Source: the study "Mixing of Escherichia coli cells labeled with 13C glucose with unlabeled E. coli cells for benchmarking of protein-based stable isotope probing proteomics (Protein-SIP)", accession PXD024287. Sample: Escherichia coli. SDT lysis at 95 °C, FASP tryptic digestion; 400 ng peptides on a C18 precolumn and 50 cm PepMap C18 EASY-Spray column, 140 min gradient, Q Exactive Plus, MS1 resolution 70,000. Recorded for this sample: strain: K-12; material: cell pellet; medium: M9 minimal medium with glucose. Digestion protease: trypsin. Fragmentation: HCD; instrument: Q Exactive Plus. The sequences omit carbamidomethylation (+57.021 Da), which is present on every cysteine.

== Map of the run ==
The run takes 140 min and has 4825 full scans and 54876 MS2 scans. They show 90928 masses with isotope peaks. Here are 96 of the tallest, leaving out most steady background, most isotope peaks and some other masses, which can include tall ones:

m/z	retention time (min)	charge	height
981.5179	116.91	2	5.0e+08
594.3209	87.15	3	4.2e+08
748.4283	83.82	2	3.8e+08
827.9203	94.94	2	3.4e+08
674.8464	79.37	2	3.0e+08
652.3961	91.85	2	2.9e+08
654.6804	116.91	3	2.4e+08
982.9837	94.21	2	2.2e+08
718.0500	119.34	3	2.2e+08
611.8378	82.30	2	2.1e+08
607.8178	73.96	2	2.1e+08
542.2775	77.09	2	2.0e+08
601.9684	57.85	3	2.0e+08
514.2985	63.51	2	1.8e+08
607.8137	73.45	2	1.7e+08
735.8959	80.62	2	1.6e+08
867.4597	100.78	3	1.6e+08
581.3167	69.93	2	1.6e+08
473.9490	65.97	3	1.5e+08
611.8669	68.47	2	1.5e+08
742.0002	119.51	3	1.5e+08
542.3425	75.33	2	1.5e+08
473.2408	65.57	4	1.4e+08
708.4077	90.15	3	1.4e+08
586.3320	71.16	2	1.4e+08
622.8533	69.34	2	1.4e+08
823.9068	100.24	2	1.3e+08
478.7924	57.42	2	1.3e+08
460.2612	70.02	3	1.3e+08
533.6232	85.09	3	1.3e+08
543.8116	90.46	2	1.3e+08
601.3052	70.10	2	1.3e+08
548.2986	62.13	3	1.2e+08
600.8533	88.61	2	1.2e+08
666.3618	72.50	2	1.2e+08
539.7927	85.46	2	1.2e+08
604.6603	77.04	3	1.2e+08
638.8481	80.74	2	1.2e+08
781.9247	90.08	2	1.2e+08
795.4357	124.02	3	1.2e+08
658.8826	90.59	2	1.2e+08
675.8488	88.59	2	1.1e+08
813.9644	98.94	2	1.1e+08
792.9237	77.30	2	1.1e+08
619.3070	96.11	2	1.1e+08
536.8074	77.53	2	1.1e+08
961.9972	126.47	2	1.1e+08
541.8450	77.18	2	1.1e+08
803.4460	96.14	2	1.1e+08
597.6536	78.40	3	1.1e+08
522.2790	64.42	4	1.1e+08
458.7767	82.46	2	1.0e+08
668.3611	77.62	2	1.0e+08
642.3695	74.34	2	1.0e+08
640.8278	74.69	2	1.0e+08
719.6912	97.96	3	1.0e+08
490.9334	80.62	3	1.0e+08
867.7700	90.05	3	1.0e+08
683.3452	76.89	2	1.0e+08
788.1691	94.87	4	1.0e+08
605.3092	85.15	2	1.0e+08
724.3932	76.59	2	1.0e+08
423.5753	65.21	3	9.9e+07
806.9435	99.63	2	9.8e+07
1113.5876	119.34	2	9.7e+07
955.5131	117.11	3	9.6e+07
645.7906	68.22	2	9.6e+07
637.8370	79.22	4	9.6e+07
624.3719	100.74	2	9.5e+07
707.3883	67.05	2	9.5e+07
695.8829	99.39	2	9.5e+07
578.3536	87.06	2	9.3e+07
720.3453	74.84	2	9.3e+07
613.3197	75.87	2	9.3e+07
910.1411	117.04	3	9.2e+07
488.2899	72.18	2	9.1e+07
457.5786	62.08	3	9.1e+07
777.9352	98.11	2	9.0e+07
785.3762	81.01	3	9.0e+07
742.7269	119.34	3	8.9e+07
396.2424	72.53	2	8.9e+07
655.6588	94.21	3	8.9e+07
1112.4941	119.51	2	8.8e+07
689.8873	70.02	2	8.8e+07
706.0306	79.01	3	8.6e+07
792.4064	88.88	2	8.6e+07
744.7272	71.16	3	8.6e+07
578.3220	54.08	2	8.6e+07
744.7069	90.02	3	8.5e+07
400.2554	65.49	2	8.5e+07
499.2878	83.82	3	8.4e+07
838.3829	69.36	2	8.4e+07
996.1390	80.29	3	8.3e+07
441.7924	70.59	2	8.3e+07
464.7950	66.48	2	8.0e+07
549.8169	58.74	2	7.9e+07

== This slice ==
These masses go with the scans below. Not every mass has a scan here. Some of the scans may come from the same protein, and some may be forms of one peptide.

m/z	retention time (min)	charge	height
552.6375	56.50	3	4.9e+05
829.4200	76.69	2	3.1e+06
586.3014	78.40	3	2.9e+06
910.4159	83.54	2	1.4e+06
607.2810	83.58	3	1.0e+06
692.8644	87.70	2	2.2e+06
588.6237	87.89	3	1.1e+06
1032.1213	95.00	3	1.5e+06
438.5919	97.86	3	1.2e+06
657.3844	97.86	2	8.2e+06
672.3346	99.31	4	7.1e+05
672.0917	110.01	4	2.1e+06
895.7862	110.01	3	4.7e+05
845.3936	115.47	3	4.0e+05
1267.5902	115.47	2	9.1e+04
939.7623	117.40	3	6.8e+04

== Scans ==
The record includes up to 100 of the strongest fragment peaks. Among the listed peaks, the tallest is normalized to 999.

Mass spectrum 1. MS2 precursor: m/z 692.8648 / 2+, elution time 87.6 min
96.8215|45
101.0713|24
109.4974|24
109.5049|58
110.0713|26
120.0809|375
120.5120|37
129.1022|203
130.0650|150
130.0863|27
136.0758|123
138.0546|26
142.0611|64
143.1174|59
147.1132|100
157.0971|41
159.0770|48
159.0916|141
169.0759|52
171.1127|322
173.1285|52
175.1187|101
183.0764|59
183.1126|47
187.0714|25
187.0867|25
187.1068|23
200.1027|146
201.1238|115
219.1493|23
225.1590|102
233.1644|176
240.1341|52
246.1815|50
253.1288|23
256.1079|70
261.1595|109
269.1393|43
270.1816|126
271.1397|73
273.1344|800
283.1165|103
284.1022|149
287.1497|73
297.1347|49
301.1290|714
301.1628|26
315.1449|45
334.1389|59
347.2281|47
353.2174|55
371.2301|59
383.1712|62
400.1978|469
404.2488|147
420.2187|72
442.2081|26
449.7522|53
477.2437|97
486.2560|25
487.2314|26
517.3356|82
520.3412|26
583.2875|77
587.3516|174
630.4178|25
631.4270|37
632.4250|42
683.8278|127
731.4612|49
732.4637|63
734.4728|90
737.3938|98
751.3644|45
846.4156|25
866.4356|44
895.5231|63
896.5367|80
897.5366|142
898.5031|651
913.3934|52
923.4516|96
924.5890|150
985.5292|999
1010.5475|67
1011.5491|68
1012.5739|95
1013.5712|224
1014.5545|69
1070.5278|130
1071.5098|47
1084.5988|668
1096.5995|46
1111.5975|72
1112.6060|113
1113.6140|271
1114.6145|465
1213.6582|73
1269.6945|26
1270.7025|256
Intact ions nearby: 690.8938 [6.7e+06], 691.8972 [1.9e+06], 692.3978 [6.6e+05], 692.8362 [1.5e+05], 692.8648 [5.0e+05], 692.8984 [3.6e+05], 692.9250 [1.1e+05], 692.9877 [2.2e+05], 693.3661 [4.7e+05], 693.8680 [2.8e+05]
Match: NWVSPVDAIVER, 0.99
From: Leucine--tRNA ligase (leuS, P07813)
Annotated peaks: int. DA-28 = 159.0770 | imm. W = 159.0916 | y1 = 175.1187 | int. DA = 187.0714 | int. VS = 187.1068 | a2 = 273.1344 | b2-18 = 283.1165 | b2-17 = 284.1022 | b2 = 301.1290 | b3-17 = 383.1712 | b3 = 400.1978 | y8^2 = 449.7522 | b4 = 487.2314 | y5 = 587.3516 | y8 = 898.5031 | y9 = 985.5292 | y10 = 1084.5988

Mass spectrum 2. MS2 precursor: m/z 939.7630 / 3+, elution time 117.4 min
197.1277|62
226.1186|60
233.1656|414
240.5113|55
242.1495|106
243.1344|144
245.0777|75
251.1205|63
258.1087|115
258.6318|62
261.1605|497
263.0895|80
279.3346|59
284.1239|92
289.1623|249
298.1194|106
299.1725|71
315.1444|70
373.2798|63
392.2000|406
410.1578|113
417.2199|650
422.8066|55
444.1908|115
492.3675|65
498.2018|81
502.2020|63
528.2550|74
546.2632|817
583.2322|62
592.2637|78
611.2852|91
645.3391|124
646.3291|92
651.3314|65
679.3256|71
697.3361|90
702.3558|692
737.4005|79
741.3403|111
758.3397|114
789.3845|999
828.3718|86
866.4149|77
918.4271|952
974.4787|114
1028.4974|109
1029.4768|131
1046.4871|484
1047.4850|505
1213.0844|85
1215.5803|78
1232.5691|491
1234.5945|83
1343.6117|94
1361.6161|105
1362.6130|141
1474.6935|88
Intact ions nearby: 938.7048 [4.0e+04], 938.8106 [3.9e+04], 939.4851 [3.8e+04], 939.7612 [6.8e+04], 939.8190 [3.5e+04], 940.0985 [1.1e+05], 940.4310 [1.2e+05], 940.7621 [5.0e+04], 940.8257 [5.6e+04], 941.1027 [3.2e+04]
Match: LFMMFASPADMTLEWQESGVEGANR, 0.99
From: Leucine--tRNA ligase (leuS, P07813)
Annotated peaks: a2 = 233.1656 | int. LE = 243.1344 | int. QE = 258.1087 | b2 = 261.1605 | int. MM = 263.0895 | int. PAD = 284.1239 | y2 = 289.1623 | int. WQ = 315.1444 | b3 = 392.2000 | int. FMM = 410.1578 | y4 = 417.2199 | int. EWQ = 444.1908 | y5-18 = 528.2550 | y5 = 546.2632 | y6 = 645.3391 | y7 = 702.3558 | b6 = 741.3403 | y8 = 789.3845 | b7 = 828.3718 | y9 = 918.4271 | y10 = 1046.4871 | y10 M+1 = 1047.4850 | y11 = 1232.5691 | y12-18 = 1343.6117 | y12 = 1361.6161 | y12 M+1 = 1362.6130 | y13 = 1474.6935

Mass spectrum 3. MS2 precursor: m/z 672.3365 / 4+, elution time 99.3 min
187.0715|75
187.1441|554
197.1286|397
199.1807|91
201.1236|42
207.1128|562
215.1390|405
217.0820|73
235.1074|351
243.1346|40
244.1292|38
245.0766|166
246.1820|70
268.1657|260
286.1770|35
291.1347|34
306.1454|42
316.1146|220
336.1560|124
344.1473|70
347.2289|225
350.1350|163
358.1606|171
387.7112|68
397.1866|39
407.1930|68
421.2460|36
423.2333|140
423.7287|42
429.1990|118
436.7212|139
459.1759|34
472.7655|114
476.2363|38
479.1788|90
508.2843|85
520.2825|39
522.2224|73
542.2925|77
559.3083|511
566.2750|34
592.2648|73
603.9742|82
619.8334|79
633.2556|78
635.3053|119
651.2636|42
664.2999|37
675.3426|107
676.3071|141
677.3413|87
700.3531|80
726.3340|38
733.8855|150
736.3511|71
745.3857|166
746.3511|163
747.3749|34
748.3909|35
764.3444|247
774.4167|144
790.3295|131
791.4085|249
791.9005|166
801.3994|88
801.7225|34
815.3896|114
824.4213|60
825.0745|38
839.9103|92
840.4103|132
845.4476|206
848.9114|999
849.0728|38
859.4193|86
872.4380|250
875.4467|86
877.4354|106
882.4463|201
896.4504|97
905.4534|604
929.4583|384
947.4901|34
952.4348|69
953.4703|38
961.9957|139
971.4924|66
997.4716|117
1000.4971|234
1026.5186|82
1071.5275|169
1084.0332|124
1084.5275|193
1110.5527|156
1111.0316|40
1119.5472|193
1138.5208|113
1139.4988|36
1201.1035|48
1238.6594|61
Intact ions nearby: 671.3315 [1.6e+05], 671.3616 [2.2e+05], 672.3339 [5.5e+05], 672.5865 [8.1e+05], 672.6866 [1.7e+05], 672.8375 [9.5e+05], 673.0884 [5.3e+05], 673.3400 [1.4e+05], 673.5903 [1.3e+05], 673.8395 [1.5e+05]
Match: ITAYADELLN[Deamidated]DLDKLDHWPDTVK, 0.98
From: Leucine--tRNA ligase (leuS, P07813)
Annotated peaks: int. AD = 187.0715 | a2 = 187.1441 | b2-18 = 197.1286 | int. TV = 201.1236 | int. AY-28 = 207.1128 | b2 = 215.1390 | int. DT = 217.0820 | int. AY = 235.1074 | int. EL = 243.1346 | int. DK = 244.1292 | int. DE = 245.0766 | y2 = 246.1820 | b3-18 = 268.1657 | b3 = 286.1770 | int. AYA = 306.1454 | int. ADE = 316.1146 | int. TAY = 336.1560 | int. LN[Deamidated]D = 344.1473 | y3 = 347.2289 | int. YAD = 350.1350 | int. DEL = 358.1606 | int. TAYA = 407.1930 | int. ADEL = 429.1990 | int. N[Deamidated]DLD = 459.1759 | int. YADE = 479.1788 | b5 = 520.2825 | y5-17 = 542.2925 | y5 = 559.3083 | y14^3 = 566.2750 | y15^3 = 603.9742 | y10^2 = 619.8334 | b6 = 635.3053 | y11^2 = 677.3413 | y12^2 = 733.8855 | a7 = 736.3511 | y6 = 745.3857 | b7 = 764.3444 | y13^2 = 791.4085 | y14-18^2 = 839.9103 | y14-17^2 = 840.4103 | b15^2 = 845.4476 | y14^2 = 848.9114 | b8-18 = 859.4193 | b8 = 877.4354 | y7 = 882.4463 | y15-18^2 = 896.4504 | y15^2 = 905.4534 | y16-17^2 = 953.4703 | y16^2 = 961.9957 | b17^2 = 971.4924 | y8 = 997.4716 | y17^2 = 1026.5186 | y18^2 = 1084.0332 | y18^2 M+1 = 1084.5275 | y9 = 1110.5527 | y19-17^2 = 1111.0316 | y19^2 = 1119.5472 | y20^2 = 1201.1035 | y10 = 1238.6594

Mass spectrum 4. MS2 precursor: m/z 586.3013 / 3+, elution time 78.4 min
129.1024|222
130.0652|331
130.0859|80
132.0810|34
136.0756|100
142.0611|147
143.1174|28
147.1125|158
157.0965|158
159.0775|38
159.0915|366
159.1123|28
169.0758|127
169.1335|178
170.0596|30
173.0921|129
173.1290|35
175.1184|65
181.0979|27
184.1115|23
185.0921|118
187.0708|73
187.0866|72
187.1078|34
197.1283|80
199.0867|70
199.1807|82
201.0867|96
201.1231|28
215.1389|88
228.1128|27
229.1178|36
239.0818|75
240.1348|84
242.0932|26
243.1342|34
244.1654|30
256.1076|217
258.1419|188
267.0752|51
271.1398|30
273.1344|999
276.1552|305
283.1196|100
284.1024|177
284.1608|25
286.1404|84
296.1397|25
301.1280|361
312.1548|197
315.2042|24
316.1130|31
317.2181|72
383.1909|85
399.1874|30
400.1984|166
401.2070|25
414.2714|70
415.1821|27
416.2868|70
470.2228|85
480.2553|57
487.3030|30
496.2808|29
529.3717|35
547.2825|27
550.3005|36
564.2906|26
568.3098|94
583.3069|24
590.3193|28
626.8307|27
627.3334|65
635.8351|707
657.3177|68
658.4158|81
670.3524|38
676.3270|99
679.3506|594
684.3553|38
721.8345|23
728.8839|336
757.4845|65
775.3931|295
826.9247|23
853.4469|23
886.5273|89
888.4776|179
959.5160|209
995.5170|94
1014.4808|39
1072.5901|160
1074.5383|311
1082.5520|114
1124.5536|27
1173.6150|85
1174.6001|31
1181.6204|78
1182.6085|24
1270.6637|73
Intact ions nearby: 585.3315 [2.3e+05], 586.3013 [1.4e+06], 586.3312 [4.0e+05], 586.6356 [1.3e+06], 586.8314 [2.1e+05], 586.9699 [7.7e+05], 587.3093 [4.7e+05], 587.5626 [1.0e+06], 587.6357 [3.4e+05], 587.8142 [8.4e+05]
Compared with scan 1, this peptide measures about 372.17 Da heavier. Shared peaks include scan 1's b2 and b3. Shifted by that mass, divided by the ion's charge: that scan's y1 to 547.2825 (y4 here), y5 to 959.5160 (y8 here), y8 to 1270.6637 (y11 here), y8^2 to 635.8351 (y11^2 here).
Match: NWVSPVDAIVERDEK, 0.99
From: Leucine--tRNA ligase (leuS, P07813)
Annotated peaks: y1-18 = 129.1024 | y1-17 = 130.0859 | y1 = 147.1125 | int. SP-28 = 157.0965 | int. DA-28 = 159.0775 | imm. W = 159.0915 | int. VS-28 = 159.1123 | int. PV-28 = 169.1335 | int. SP = 185.0921 | int. DA = 187.0708 | y3-18^2 = 187.0866 | int. VS = 187.1078 | int. PV = 197.1283 | int. VE-28 = 201.1231 | int. VE = 229.1178 | y2-18 = 258.1419 | a2 = 273.1344 | y2 = 276.1552 | b2-18 = 283.1196 | b2-17 = 284.1024 | int. VSP = 284.1608 | int. VDA = 286.1404 | b2 = 301.1280 | int. PVD = 312.1548 | int. PVDA = 383.1909 | int. SPVD = 399.1874 | b3 = 400.1984 | y4 = 547.2825 | y11-18^2 = 626.8307 | y11^2 = 635.8351 | y5 = 676.3270 | y12^2 = 679.3506 | y13^2 = 728.8839 | y6 = 775.3931 | y7 = 888.4776 | y8 = 959.5160 | y9 = 1074.5383 | y10 = 1173.6150 | y11 = 1270.6637

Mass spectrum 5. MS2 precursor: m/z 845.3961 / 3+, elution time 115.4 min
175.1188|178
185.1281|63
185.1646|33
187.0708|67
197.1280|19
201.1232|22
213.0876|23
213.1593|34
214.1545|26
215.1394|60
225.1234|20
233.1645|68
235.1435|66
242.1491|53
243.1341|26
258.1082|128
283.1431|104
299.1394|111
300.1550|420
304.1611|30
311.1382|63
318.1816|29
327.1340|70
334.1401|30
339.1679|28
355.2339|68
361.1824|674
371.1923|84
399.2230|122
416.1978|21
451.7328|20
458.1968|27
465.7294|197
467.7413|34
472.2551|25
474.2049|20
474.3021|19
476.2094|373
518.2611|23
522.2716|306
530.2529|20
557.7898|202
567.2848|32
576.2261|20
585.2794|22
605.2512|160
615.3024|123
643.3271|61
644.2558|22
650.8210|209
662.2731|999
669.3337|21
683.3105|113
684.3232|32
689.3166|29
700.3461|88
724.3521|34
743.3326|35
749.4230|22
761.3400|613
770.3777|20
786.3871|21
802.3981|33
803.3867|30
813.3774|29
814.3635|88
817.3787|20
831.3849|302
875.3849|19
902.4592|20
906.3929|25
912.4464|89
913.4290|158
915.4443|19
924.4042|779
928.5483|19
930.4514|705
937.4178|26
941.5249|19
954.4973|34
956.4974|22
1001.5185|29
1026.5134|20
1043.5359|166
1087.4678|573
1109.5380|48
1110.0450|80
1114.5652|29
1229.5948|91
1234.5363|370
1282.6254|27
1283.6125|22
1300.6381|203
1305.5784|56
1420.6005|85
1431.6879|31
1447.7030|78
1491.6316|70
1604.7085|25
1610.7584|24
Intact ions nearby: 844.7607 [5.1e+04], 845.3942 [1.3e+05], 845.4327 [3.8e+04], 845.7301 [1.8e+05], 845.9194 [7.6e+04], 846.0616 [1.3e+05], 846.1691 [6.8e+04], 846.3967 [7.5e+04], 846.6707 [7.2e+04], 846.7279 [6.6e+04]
Match: QLLCQGMVLADAFYYVGEN[Deamidated]GER, 0.99
From: Leucine--tRNA ligase (leuS, P07813)
Annotated peaks: y1 = 175.1188 | int. LA = 185.1281 | int. VL-28 = 185.1646 | int. AD = 187.0708 | int. VL = 213.1593 | a2 = 214.1545 | b2-17 = 225.1234 | b2 = 242.1491 | int. ADA = 258.1082 | int. FY-28 = 283.1431 | int. YY-28 = 299.1394 | int. LAD = 300.1550 | y2 = 304.1611 | int. FY = 311.1382 | int. YY = 327.1340 | int. DAF = 334.1401 | b3 = 355.2339 | y3 = 361.1824 | int. LADA = 371.1923 | int. VLAD = 399.2230 | int. QGMV = 416.1978 | y4-18 = 458.1968 | int. FYY = 474.2049 | y4 = 476.2094 | y5 = 605.2512 | b5 = 643.3271 | y6 = 662.2731 | b6-17 = 683.3105 | b6 = 700.3461 | y7-18 = 743.3326 | y7 = 761.3400 | a7 = 803.3867 | b7-18 = 813.3774 | b7-17 = 814.3635 | b7 = 831.3849 | a8 = 902.4592 | y8-18 = 906.3929 | b8-18 = 912.4464 | b8-17 = 913.4290 | y8 = 924.4042 | b8 = 930.4514 | y17-18^2 = 937.4178 | b9-17 = 1026.5134 | b9 = 1043.5359 | y9 = 1087.4678 | b10 = 1114.5652 | b11 = 1229.5948 | y10 = 1234.5363 | b12-18 = 1282.6254 | b12-17 = 1283.6125 | b12 = 1300.6381 | y11 = 1305.5784 | y12 = 1420.6005 | b13 = 1447.7030 | y13 = 1491.6316 | y14 = 1604.7085 | b14 = 1610.7584

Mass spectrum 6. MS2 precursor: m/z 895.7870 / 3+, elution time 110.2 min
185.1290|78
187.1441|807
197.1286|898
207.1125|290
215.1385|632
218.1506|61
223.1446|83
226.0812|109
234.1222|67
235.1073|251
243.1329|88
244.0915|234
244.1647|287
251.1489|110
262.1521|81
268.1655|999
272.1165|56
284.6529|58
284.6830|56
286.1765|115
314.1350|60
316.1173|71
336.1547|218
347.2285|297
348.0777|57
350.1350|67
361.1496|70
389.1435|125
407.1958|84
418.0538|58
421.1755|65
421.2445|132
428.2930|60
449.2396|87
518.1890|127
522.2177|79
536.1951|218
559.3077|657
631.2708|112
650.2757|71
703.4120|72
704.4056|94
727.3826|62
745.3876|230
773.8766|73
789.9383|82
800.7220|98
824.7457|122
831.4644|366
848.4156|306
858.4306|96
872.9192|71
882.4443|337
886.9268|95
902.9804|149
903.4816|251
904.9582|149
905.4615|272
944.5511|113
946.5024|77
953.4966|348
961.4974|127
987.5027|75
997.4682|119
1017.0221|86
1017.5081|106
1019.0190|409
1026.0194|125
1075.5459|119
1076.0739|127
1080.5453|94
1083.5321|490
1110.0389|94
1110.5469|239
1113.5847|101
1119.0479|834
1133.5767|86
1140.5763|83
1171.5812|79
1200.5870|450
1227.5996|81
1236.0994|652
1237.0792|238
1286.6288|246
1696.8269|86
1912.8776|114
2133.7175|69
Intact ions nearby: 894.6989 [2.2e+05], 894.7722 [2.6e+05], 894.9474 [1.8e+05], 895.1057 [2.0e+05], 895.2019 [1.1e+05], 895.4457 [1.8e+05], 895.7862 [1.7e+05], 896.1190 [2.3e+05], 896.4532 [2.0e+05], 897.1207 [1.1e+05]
Against scan 3, the neutral mass is about 0.98 Da lighter. The peaks in common include scan 3's b2, b3, y3, y5, y6, y7, y8 and y9. Shifted by that mass, divided by the ion's charge: that scan's y14^2 to 848.4156, y15^2 to 904.9582, y16^2 to 961.4974, y17^2 to 1026.0194, y18^2 to 1083.5321.
Match: ITAYADELLNDLDKLDHWPDTVK, 0.99
From: Leucine--tRNA ligase (leuS, P07813)
Annotated peaks: a2 = 187.1441 | b2-18 = 197.1286 | int. AY-28 = 207.1125 | b2 = 215.1385 | int. AY = 235.1073 | int. EL = 243.1329 | b3-18 = 268.1655 | b3 = 286.1765 | int. PDT = 314.1350 | int. TAY = 336.1547 | y3 = 347.2285 | int. YAD = 350.1350 | a4 = 421.2445 | b4 = 449.2396 | y5 = 559.3077 | y6-18 = 727.3826 | y6 = 745.3876 | y20^3 = 800.7220 | y14^2 = 848.4156 | y7 = 882.4443 | y15^2 = 904.9582 | y15^2 M+1 = 905.4615 | y16^2 = 961.4974 | y8 = 997.4682 | y17-18^2 = 1017.0221 | y17-17^2 = 1017.5081 | y17^2 = 1026.0194 | y18^2 = 1083.5321 | y19-18^2 = 1110.0389 | y9 = 1110.5469 | y19^2 = 1119.0479 | y20^2 = 1200.5870 | y21-17^2 = 1227.5996 | y21^2 = 1236.0994 | y22^2 = 1286.6288

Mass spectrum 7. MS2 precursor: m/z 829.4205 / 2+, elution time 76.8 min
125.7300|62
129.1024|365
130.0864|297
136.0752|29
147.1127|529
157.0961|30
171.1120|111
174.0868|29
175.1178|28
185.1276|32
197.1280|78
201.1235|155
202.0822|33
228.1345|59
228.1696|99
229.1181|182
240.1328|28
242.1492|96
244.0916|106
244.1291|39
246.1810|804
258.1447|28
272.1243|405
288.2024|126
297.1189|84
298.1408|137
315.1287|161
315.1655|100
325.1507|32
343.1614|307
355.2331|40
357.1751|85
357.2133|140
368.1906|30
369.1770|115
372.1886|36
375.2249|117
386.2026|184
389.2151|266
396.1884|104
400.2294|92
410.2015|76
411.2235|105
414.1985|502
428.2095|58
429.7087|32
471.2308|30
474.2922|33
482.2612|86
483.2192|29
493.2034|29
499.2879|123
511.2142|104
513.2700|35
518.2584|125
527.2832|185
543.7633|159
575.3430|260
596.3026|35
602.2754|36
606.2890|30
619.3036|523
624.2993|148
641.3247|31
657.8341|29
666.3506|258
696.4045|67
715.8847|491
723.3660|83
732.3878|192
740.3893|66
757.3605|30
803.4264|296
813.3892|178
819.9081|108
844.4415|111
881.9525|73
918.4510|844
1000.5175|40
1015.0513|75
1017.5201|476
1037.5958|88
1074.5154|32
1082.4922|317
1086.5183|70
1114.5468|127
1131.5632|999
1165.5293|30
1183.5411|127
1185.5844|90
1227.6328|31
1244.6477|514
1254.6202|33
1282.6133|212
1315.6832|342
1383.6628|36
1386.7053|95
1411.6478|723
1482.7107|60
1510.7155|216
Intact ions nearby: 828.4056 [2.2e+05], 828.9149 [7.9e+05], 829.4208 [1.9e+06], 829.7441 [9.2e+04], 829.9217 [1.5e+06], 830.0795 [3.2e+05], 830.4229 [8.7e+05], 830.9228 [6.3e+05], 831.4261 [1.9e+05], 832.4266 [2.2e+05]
Match: GDVAALNVDALTENQK, 0.99
From: Leucine--tRNA ligase (leuS, P07813)
Annotated peaks: y1-18 = 129.1024 | y1-17 = 130.0864 | y1 = 147.1127 | int. VA = 171.1120 | int. AL = 185.1276 | int. LN = 228.1345 | int. VAA = 242.1492 | int. EN = 244.0916 | a3 = 244.1291 | y2-17 = 258.1447 | b3 = 272.1243 | a4 = 315.1655 | b4-18 = 325.1507 | b4 = 343.1614 | int. VAAL = 355.2331 | int. DVAA = 357.1751 | y3-17 = 372.1886 | a5 = 386.2026 | y3 = 389.2151 | b5-18 = 396.1884 | b5 = 414.1985 | a6 = 499.2879 | y4 = 518.2584 | b6 = 527.2832 | y5-17 = 602.2754 | y5 = 619.3036 | b7-17 = 624.2993 | b7 = 641.3247 | b8-17 = 723.3660 | y6 = 732.3878 | b8 = 740.3893 | y7 = 803.4264 | y8 = 918.4510 | y9 = 1017.5201 | y10-17 = 1114.5468 | y10 = 1131.5632 | y11 = 1244.6477 | y12 = 1315.6832 | b14 = 1383.6628

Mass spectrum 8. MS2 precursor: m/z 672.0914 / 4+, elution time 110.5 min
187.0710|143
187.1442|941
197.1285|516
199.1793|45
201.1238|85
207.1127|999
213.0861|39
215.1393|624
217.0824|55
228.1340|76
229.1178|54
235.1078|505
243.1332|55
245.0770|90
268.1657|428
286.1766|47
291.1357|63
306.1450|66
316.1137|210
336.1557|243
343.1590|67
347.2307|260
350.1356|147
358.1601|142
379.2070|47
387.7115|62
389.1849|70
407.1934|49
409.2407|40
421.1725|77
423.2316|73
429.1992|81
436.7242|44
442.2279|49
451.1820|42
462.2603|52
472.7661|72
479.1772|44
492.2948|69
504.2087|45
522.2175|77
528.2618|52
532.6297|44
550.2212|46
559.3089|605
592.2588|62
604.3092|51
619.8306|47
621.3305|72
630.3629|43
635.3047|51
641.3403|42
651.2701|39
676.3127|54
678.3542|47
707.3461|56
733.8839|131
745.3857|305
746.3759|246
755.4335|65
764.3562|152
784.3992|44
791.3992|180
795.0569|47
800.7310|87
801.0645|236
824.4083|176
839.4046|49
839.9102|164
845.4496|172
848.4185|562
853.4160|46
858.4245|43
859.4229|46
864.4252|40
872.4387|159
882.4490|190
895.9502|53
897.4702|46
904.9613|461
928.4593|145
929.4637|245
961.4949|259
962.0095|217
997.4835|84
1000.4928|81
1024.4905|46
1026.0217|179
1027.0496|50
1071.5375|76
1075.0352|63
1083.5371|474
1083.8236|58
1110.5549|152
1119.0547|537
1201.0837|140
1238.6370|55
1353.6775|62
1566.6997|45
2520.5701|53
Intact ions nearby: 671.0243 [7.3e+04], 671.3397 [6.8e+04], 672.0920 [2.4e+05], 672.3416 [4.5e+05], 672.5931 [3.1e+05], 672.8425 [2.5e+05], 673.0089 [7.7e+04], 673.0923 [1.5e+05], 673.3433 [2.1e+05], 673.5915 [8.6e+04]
The same neutral mass as scan 6, in a different charge state and at about the same time. The peaks in common include scan 6's y9, y14^2, y15^2, y16^2, y17^2, y18^2, y19^2 and y20^3.
Match: ITAYADELLNDLDKLDHWPDTVK, 0.99
From: Leucine--tRNA ligase (leuS, P07813)
Annotated peaks: int. AD = 187.0710 | a2 = 187.1442 | b2-18 = 197.1285 | int. TV = 201.1238 | int. AY-28 = 207.1127 | int. PD = 213.0861 | b2 = 215.1393 | int. DT = 217.0824 | int. LN = 228.1340 | int. DL = 229.1178 | int. AY = 235.1078 | int. EL = 243.1332 | int. DE = 245.0770 | b3-18 = 268.1657 | b3 = 286.1766 | int. AYA = 306.1450 | int. ADE = 316.1137 | int. TAY = 336.1557 | int. LND = 343.1590 | y3 = 347.2307 | int. YAD = 350.1356 | int. DEL = 358.1601 | int. TAYA = 407.1934 | int. AYAD = 421.1725 | int. ADEL = 429.1992 | y4 = 462.2603 | int. YADE = 479.1772 | y5 = 559.3089 | y10^2 = 619.8306 | b6 = 635.3047 | y16^3 = 641.3403 | y12^2 = 733.8839 | y6 = 745.3857 | y19^3 = 746.3759 | b7 = 764.3562 | y13^2 = 791.3992 | y20^3 = 800.7310 | y20^3 M+1 = 801.0645 | y21^3 = 824.4083 | y14-18^2 = 839.4046 | y14-17^2 = 839.9102 | y14^2 = 848.4185 | b8-18 = 859.4229 | y7-18 = 864.4252 | y7 = 882.4490 | y15-18^2 = 895.9502 | y15^2 = 904.9613 | y16^2 = 961.4949 | y8 = 997.4835 | y17^2 = 1026.0217 | y18-17^2 = 1075.0352 | y18^2 = 1083.5371 | y9 = 1110.5549 | y19^2 = 1119.0547 | y10 = 1238.6370 | y11 = 1353.6775

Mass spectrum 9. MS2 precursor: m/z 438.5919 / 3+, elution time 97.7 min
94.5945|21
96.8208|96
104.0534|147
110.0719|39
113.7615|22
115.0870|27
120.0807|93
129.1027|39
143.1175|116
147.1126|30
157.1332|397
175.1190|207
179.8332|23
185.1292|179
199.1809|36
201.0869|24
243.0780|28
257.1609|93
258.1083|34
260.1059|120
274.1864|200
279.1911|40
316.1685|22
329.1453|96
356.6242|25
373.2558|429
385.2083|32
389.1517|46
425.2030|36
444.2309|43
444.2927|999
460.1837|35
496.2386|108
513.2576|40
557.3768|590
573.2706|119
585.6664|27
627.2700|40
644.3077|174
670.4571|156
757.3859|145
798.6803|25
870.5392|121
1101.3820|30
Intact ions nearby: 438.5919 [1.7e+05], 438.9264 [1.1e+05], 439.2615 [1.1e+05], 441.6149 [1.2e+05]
Match: ALMQEALLAVVR, 0.99
From: Leucine--tRNA ligase (leuS, P07813)
Annotated peaks: imm. M = 104.0534 | a2 = 157.1332 | y1 = 175.1190 | b2 = 185.1292 | int. EA = 201.0869 | y2-17 = 257.1609 | int. QE = 258.1083 | int. MQ = 260.1059 | y2 = 274.1864 | y5^2 = 279.1911 | b3 = 316.1685 | int. QEA = 329.1453 | y3 = 373.2558 | int. MQE = 389.1517 | b4 = 444.2309 | y4 = 444.2927 | int. MQEA = 460.1837 | y5 = 557.3768 | b5 = 573.2706 | b6 = 644.3077 | y6 = 670.4571 | b7 = 757.3859 | y8 = 870.5392

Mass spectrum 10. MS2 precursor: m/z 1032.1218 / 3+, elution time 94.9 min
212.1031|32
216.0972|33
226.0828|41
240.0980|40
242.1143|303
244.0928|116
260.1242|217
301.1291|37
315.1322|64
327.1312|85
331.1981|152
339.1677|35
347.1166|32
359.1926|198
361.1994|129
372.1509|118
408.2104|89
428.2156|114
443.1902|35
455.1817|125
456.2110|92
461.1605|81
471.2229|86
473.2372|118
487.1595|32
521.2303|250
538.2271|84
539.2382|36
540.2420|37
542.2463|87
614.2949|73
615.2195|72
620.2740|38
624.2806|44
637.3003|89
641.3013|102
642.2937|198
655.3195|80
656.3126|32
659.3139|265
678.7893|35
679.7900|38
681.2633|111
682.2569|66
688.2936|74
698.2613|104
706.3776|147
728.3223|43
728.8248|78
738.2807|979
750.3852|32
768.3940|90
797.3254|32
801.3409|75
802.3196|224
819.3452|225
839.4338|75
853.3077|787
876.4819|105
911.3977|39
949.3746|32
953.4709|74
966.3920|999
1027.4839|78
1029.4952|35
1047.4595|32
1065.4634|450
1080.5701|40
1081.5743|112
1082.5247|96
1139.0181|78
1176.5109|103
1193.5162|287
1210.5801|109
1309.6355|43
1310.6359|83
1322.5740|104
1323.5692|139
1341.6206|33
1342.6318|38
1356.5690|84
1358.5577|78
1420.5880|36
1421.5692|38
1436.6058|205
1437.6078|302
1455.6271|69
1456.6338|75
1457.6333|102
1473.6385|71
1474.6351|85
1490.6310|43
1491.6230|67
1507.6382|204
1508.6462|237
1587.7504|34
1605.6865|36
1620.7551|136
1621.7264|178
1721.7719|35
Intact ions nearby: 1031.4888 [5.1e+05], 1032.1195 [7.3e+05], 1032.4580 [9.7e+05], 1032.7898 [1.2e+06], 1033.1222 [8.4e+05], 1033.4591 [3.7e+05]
Match: TSAVNWCPNDQTVLAN[Deamidated]EQVIDGCCWR, 0.45 / TSAVNWCPNDQTVLANEQVIDGCCWR selected as M+1, 0.35 / something else, 0.20
From: Leucine--tRNA ligase (leuS, P07813), if the peptide is right
Annotated peaks (first sequence): int. PN = 212.1031 | int. DQ-28 = 216.0972 | b3-18 = 242.1143 | int. DQ = 244.0928 | b3 = 260.1242 | int. NW = 301.1291 | int. PND = 327.1312 | a4 = 331.1981 | int. WC = 347.1166 | b4 = 359.1926 | y2 = 361.1994 | b5-17 = 456.2110 | int. NWC = 461.1605 | b5 = 473.2372 | int. CPND = 487.1595 | y3 = 521.2303 | b6-18 = 641.3013 | b6-17 = 642.2937 | b6 = 659.3139 | y4 = 681.2633 | y5 = 738.2807 | b7-18 = 801.3409 | b7-17 = 802.3196 | b7 = 819.3452 | y6 = 853.3077 | y7-17 = 949.3746 | y7 = 966.3920 | y8-18 = 1047.4595 | y8 = 1065.4634 | y9 = 1193.5162 | y10 = 1322.5740 | y10 M+1 = 1323.5692 | b12-18 = 1356.5690 | y11 = 1437.6078 | b13-18 = 1455.6271 | b13-17 = 1456.6338 | b13-17 M+1 = 1457.6333 | b13 = 1473.6385 | b13 M+1 = 1474.6351 | y12-18 = 1490.6310 | y12-18 M+1 = 1491.6230 | y12 = 1508.6462 | y13 = 1621.7264

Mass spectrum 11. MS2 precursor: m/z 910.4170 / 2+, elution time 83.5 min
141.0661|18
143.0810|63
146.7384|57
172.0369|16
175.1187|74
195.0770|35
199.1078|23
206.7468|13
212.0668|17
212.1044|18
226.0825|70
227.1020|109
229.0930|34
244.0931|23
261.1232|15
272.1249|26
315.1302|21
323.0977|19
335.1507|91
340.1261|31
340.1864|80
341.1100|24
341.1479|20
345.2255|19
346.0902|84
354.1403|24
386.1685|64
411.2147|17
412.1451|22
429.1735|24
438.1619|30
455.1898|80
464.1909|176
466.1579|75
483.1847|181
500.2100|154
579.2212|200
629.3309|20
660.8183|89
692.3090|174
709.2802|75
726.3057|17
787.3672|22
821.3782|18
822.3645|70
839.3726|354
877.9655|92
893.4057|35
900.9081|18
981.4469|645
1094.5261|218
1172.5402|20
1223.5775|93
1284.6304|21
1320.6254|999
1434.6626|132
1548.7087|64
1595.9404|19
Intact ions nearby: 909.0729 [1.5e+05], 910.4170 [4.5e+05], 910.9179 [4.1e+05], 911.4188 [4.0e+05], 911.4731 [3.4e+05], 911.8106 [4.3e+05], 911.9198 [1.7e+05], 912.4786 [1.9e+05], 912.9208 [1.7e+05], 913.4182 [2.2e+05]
Match: AAENNPELAAFIDECR, 0.99
From: Leucine--tRNA ligase (leuS, P07813)
Annotated peaks: b2 = 143.0810 | y1 = 175.1187 | int. PE-28 = 199.1078 | int. NP = 212.1044 | int. EN-18 = 226.0825 | int. PE = 227.1020 | int. NN = 229.0930 | int. EN = 244.0931 | b3 = 272.1249 | int. AEN = 315.1302 | y2 = 335.1507 | int. PEL = 340.1864 | int. NPE = 341.1479 | b4 = 386.1685 | int. AENN = 429.1735 | int. ENNP = 455.1898 | y3 = 464.1909 | b5-17 = 483.1847 | b5 = 500.2100 | y4 = 579.2212 | int. PELAAF = 629.3309 | y11^2 = 660.8183 | y5 = 692.3090 | b7-17 = 709.2802 | b7 = 726.3057 | b8-18 = 821.3782 | b8-17 = 822.3645 | y6 = 839.3726 | b9-17 = 893.4057 | b10 = 981.4469 | y9 = 1094.5261 | y10 = 1223.5775 | y11 = 1320.6254 | y12 = 1434.6626 | y13 = 1548.7087

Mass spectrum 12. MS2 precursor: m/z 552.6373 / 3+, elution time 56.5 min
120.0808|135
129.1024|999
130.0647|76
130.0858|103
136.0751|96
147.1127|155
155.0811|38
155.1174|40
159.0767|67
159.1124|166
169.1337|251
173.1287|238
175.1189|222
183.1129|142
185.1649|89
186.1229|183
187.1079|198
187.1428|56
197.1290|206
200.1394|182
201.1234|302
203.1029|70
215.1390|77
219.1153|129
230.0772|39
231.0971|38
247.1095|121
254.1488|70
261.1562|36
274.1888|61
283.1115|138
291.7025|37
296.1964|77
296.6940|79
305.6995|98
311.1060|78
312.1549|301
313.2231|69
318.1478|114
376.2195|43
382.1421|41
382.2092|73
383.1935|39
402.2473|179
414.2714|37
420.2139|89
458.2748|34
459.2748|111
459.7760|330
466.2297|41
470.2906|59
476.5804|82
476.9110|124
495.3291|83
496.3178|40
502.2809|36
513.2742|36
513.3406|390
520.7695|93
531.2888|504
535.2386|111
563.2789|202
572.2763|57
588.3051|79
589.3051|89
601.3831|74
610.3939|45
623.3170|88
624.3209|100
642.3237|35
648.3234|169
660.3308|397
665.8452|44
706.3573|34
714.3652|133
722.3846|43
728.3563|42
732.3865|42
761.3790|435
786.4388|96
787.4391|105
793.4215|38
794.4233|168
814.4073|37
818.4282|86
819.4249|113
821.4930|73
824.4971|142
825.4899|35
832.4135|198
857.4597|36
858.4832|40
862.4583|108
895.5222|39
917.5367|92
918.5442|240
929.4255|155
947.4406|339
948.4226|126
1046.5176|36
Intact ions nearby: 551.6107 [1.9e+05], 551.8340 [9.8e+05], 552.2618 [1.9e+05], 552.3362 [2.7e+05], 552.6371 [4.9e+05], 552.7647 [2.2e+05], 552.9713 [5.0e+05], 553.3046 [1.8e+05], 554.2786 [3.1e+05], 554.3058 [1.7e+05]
Match: AKITVPVDATEEQVR, 0.99
From: Leucine--tRNA ligase (leuS, P07813)
Annotated peaks: y1 = 175.1189 | b2-17 = 183.1129 | b2 = 200.1394 | y2 = 274.1888 | b3-17 = 296.1964 | b6-18^2 = 296.6940 | b6^2 = 305.6995 | int. PVD = 312.1549 | b3 = 313.2231 | int. PVDA = 383.1935 | y3 = 402.2473 | b4 = 414.2714 | b5-18 = 495.3291 | b5-17 = 496.3178 | y4-18 = 513.2742 | b5 = 513.3406 | y4 = 531.2888 | y10-18^2 = 563.2789 | b6 = 610.3939 | y5-18 = 642.3237 | y5 = 660.3308 | b14-18^2 = 732.3865 | y6 = 761.3790 | y7-18 = 814.4073 | b8 = 824.4971 | y7 = 832.4135 | b9 = 895.5222 | y8-18 = 929.4255 | y8 = 947.4406 | y9 = 1046.5176

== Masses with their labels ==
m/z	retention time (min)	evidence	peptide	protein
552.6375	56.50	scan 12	AKITVPVDATEEQVR	leuS
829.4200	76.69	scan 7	GDVAALNVDALTENQK	leuS
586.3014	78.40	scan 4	NWVSPVDAIVERDEK	leuS
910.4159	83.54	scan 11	AAENNPELAAFIDECR	leuS
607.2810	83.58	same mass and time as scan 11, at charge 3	AAENNPELAAFIDECR	leuS
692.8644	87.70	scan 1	NWVSPVDAIVER	leuS
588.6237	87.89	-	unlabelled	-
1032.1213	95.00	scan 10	TSAVNWCPNDQTVLAN[Deamidated]EQVIDGCCWR (only a guess)	leuS, if the peptide is right
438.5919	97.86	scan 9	ALMQEALLAVVR	leuS
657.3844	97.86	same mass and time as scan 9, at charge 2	ALMQEALLAVVR	leuS
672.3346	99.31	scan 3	ITAYADELLN[Deamidated]DLDKLDHWPDTVK	leuS
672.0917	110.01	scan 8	ITAYADELLNDLDKLDHWPDTVK	leuS
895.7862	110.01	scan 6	ITAYADELLNDLDKLDHWPDTVK	leuS
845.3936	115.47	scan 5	QLLCQGMVLADAFYYVGEN[Deamidated]GER	leuS
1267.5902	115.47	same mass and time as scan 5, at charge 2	QLLCQGMVLADAFYYVGEN[Deamidated]GER	leuS
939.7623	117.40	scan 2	LFMMFASPADMTLEWQESGVEGANR	leuS

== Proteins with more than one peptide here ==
- Scans 1, 2, 3, 4, 5, 6, 7, 8, 9, 11 and 12: 9 peptides of Leucine--tRNA ligase (leuS, P07813). These scans cover residues 195-217, 271-286, 562-598, 644-668, 684-699, 748-759 and 812-826 of its 860 residues. Scan 10 may belong here too.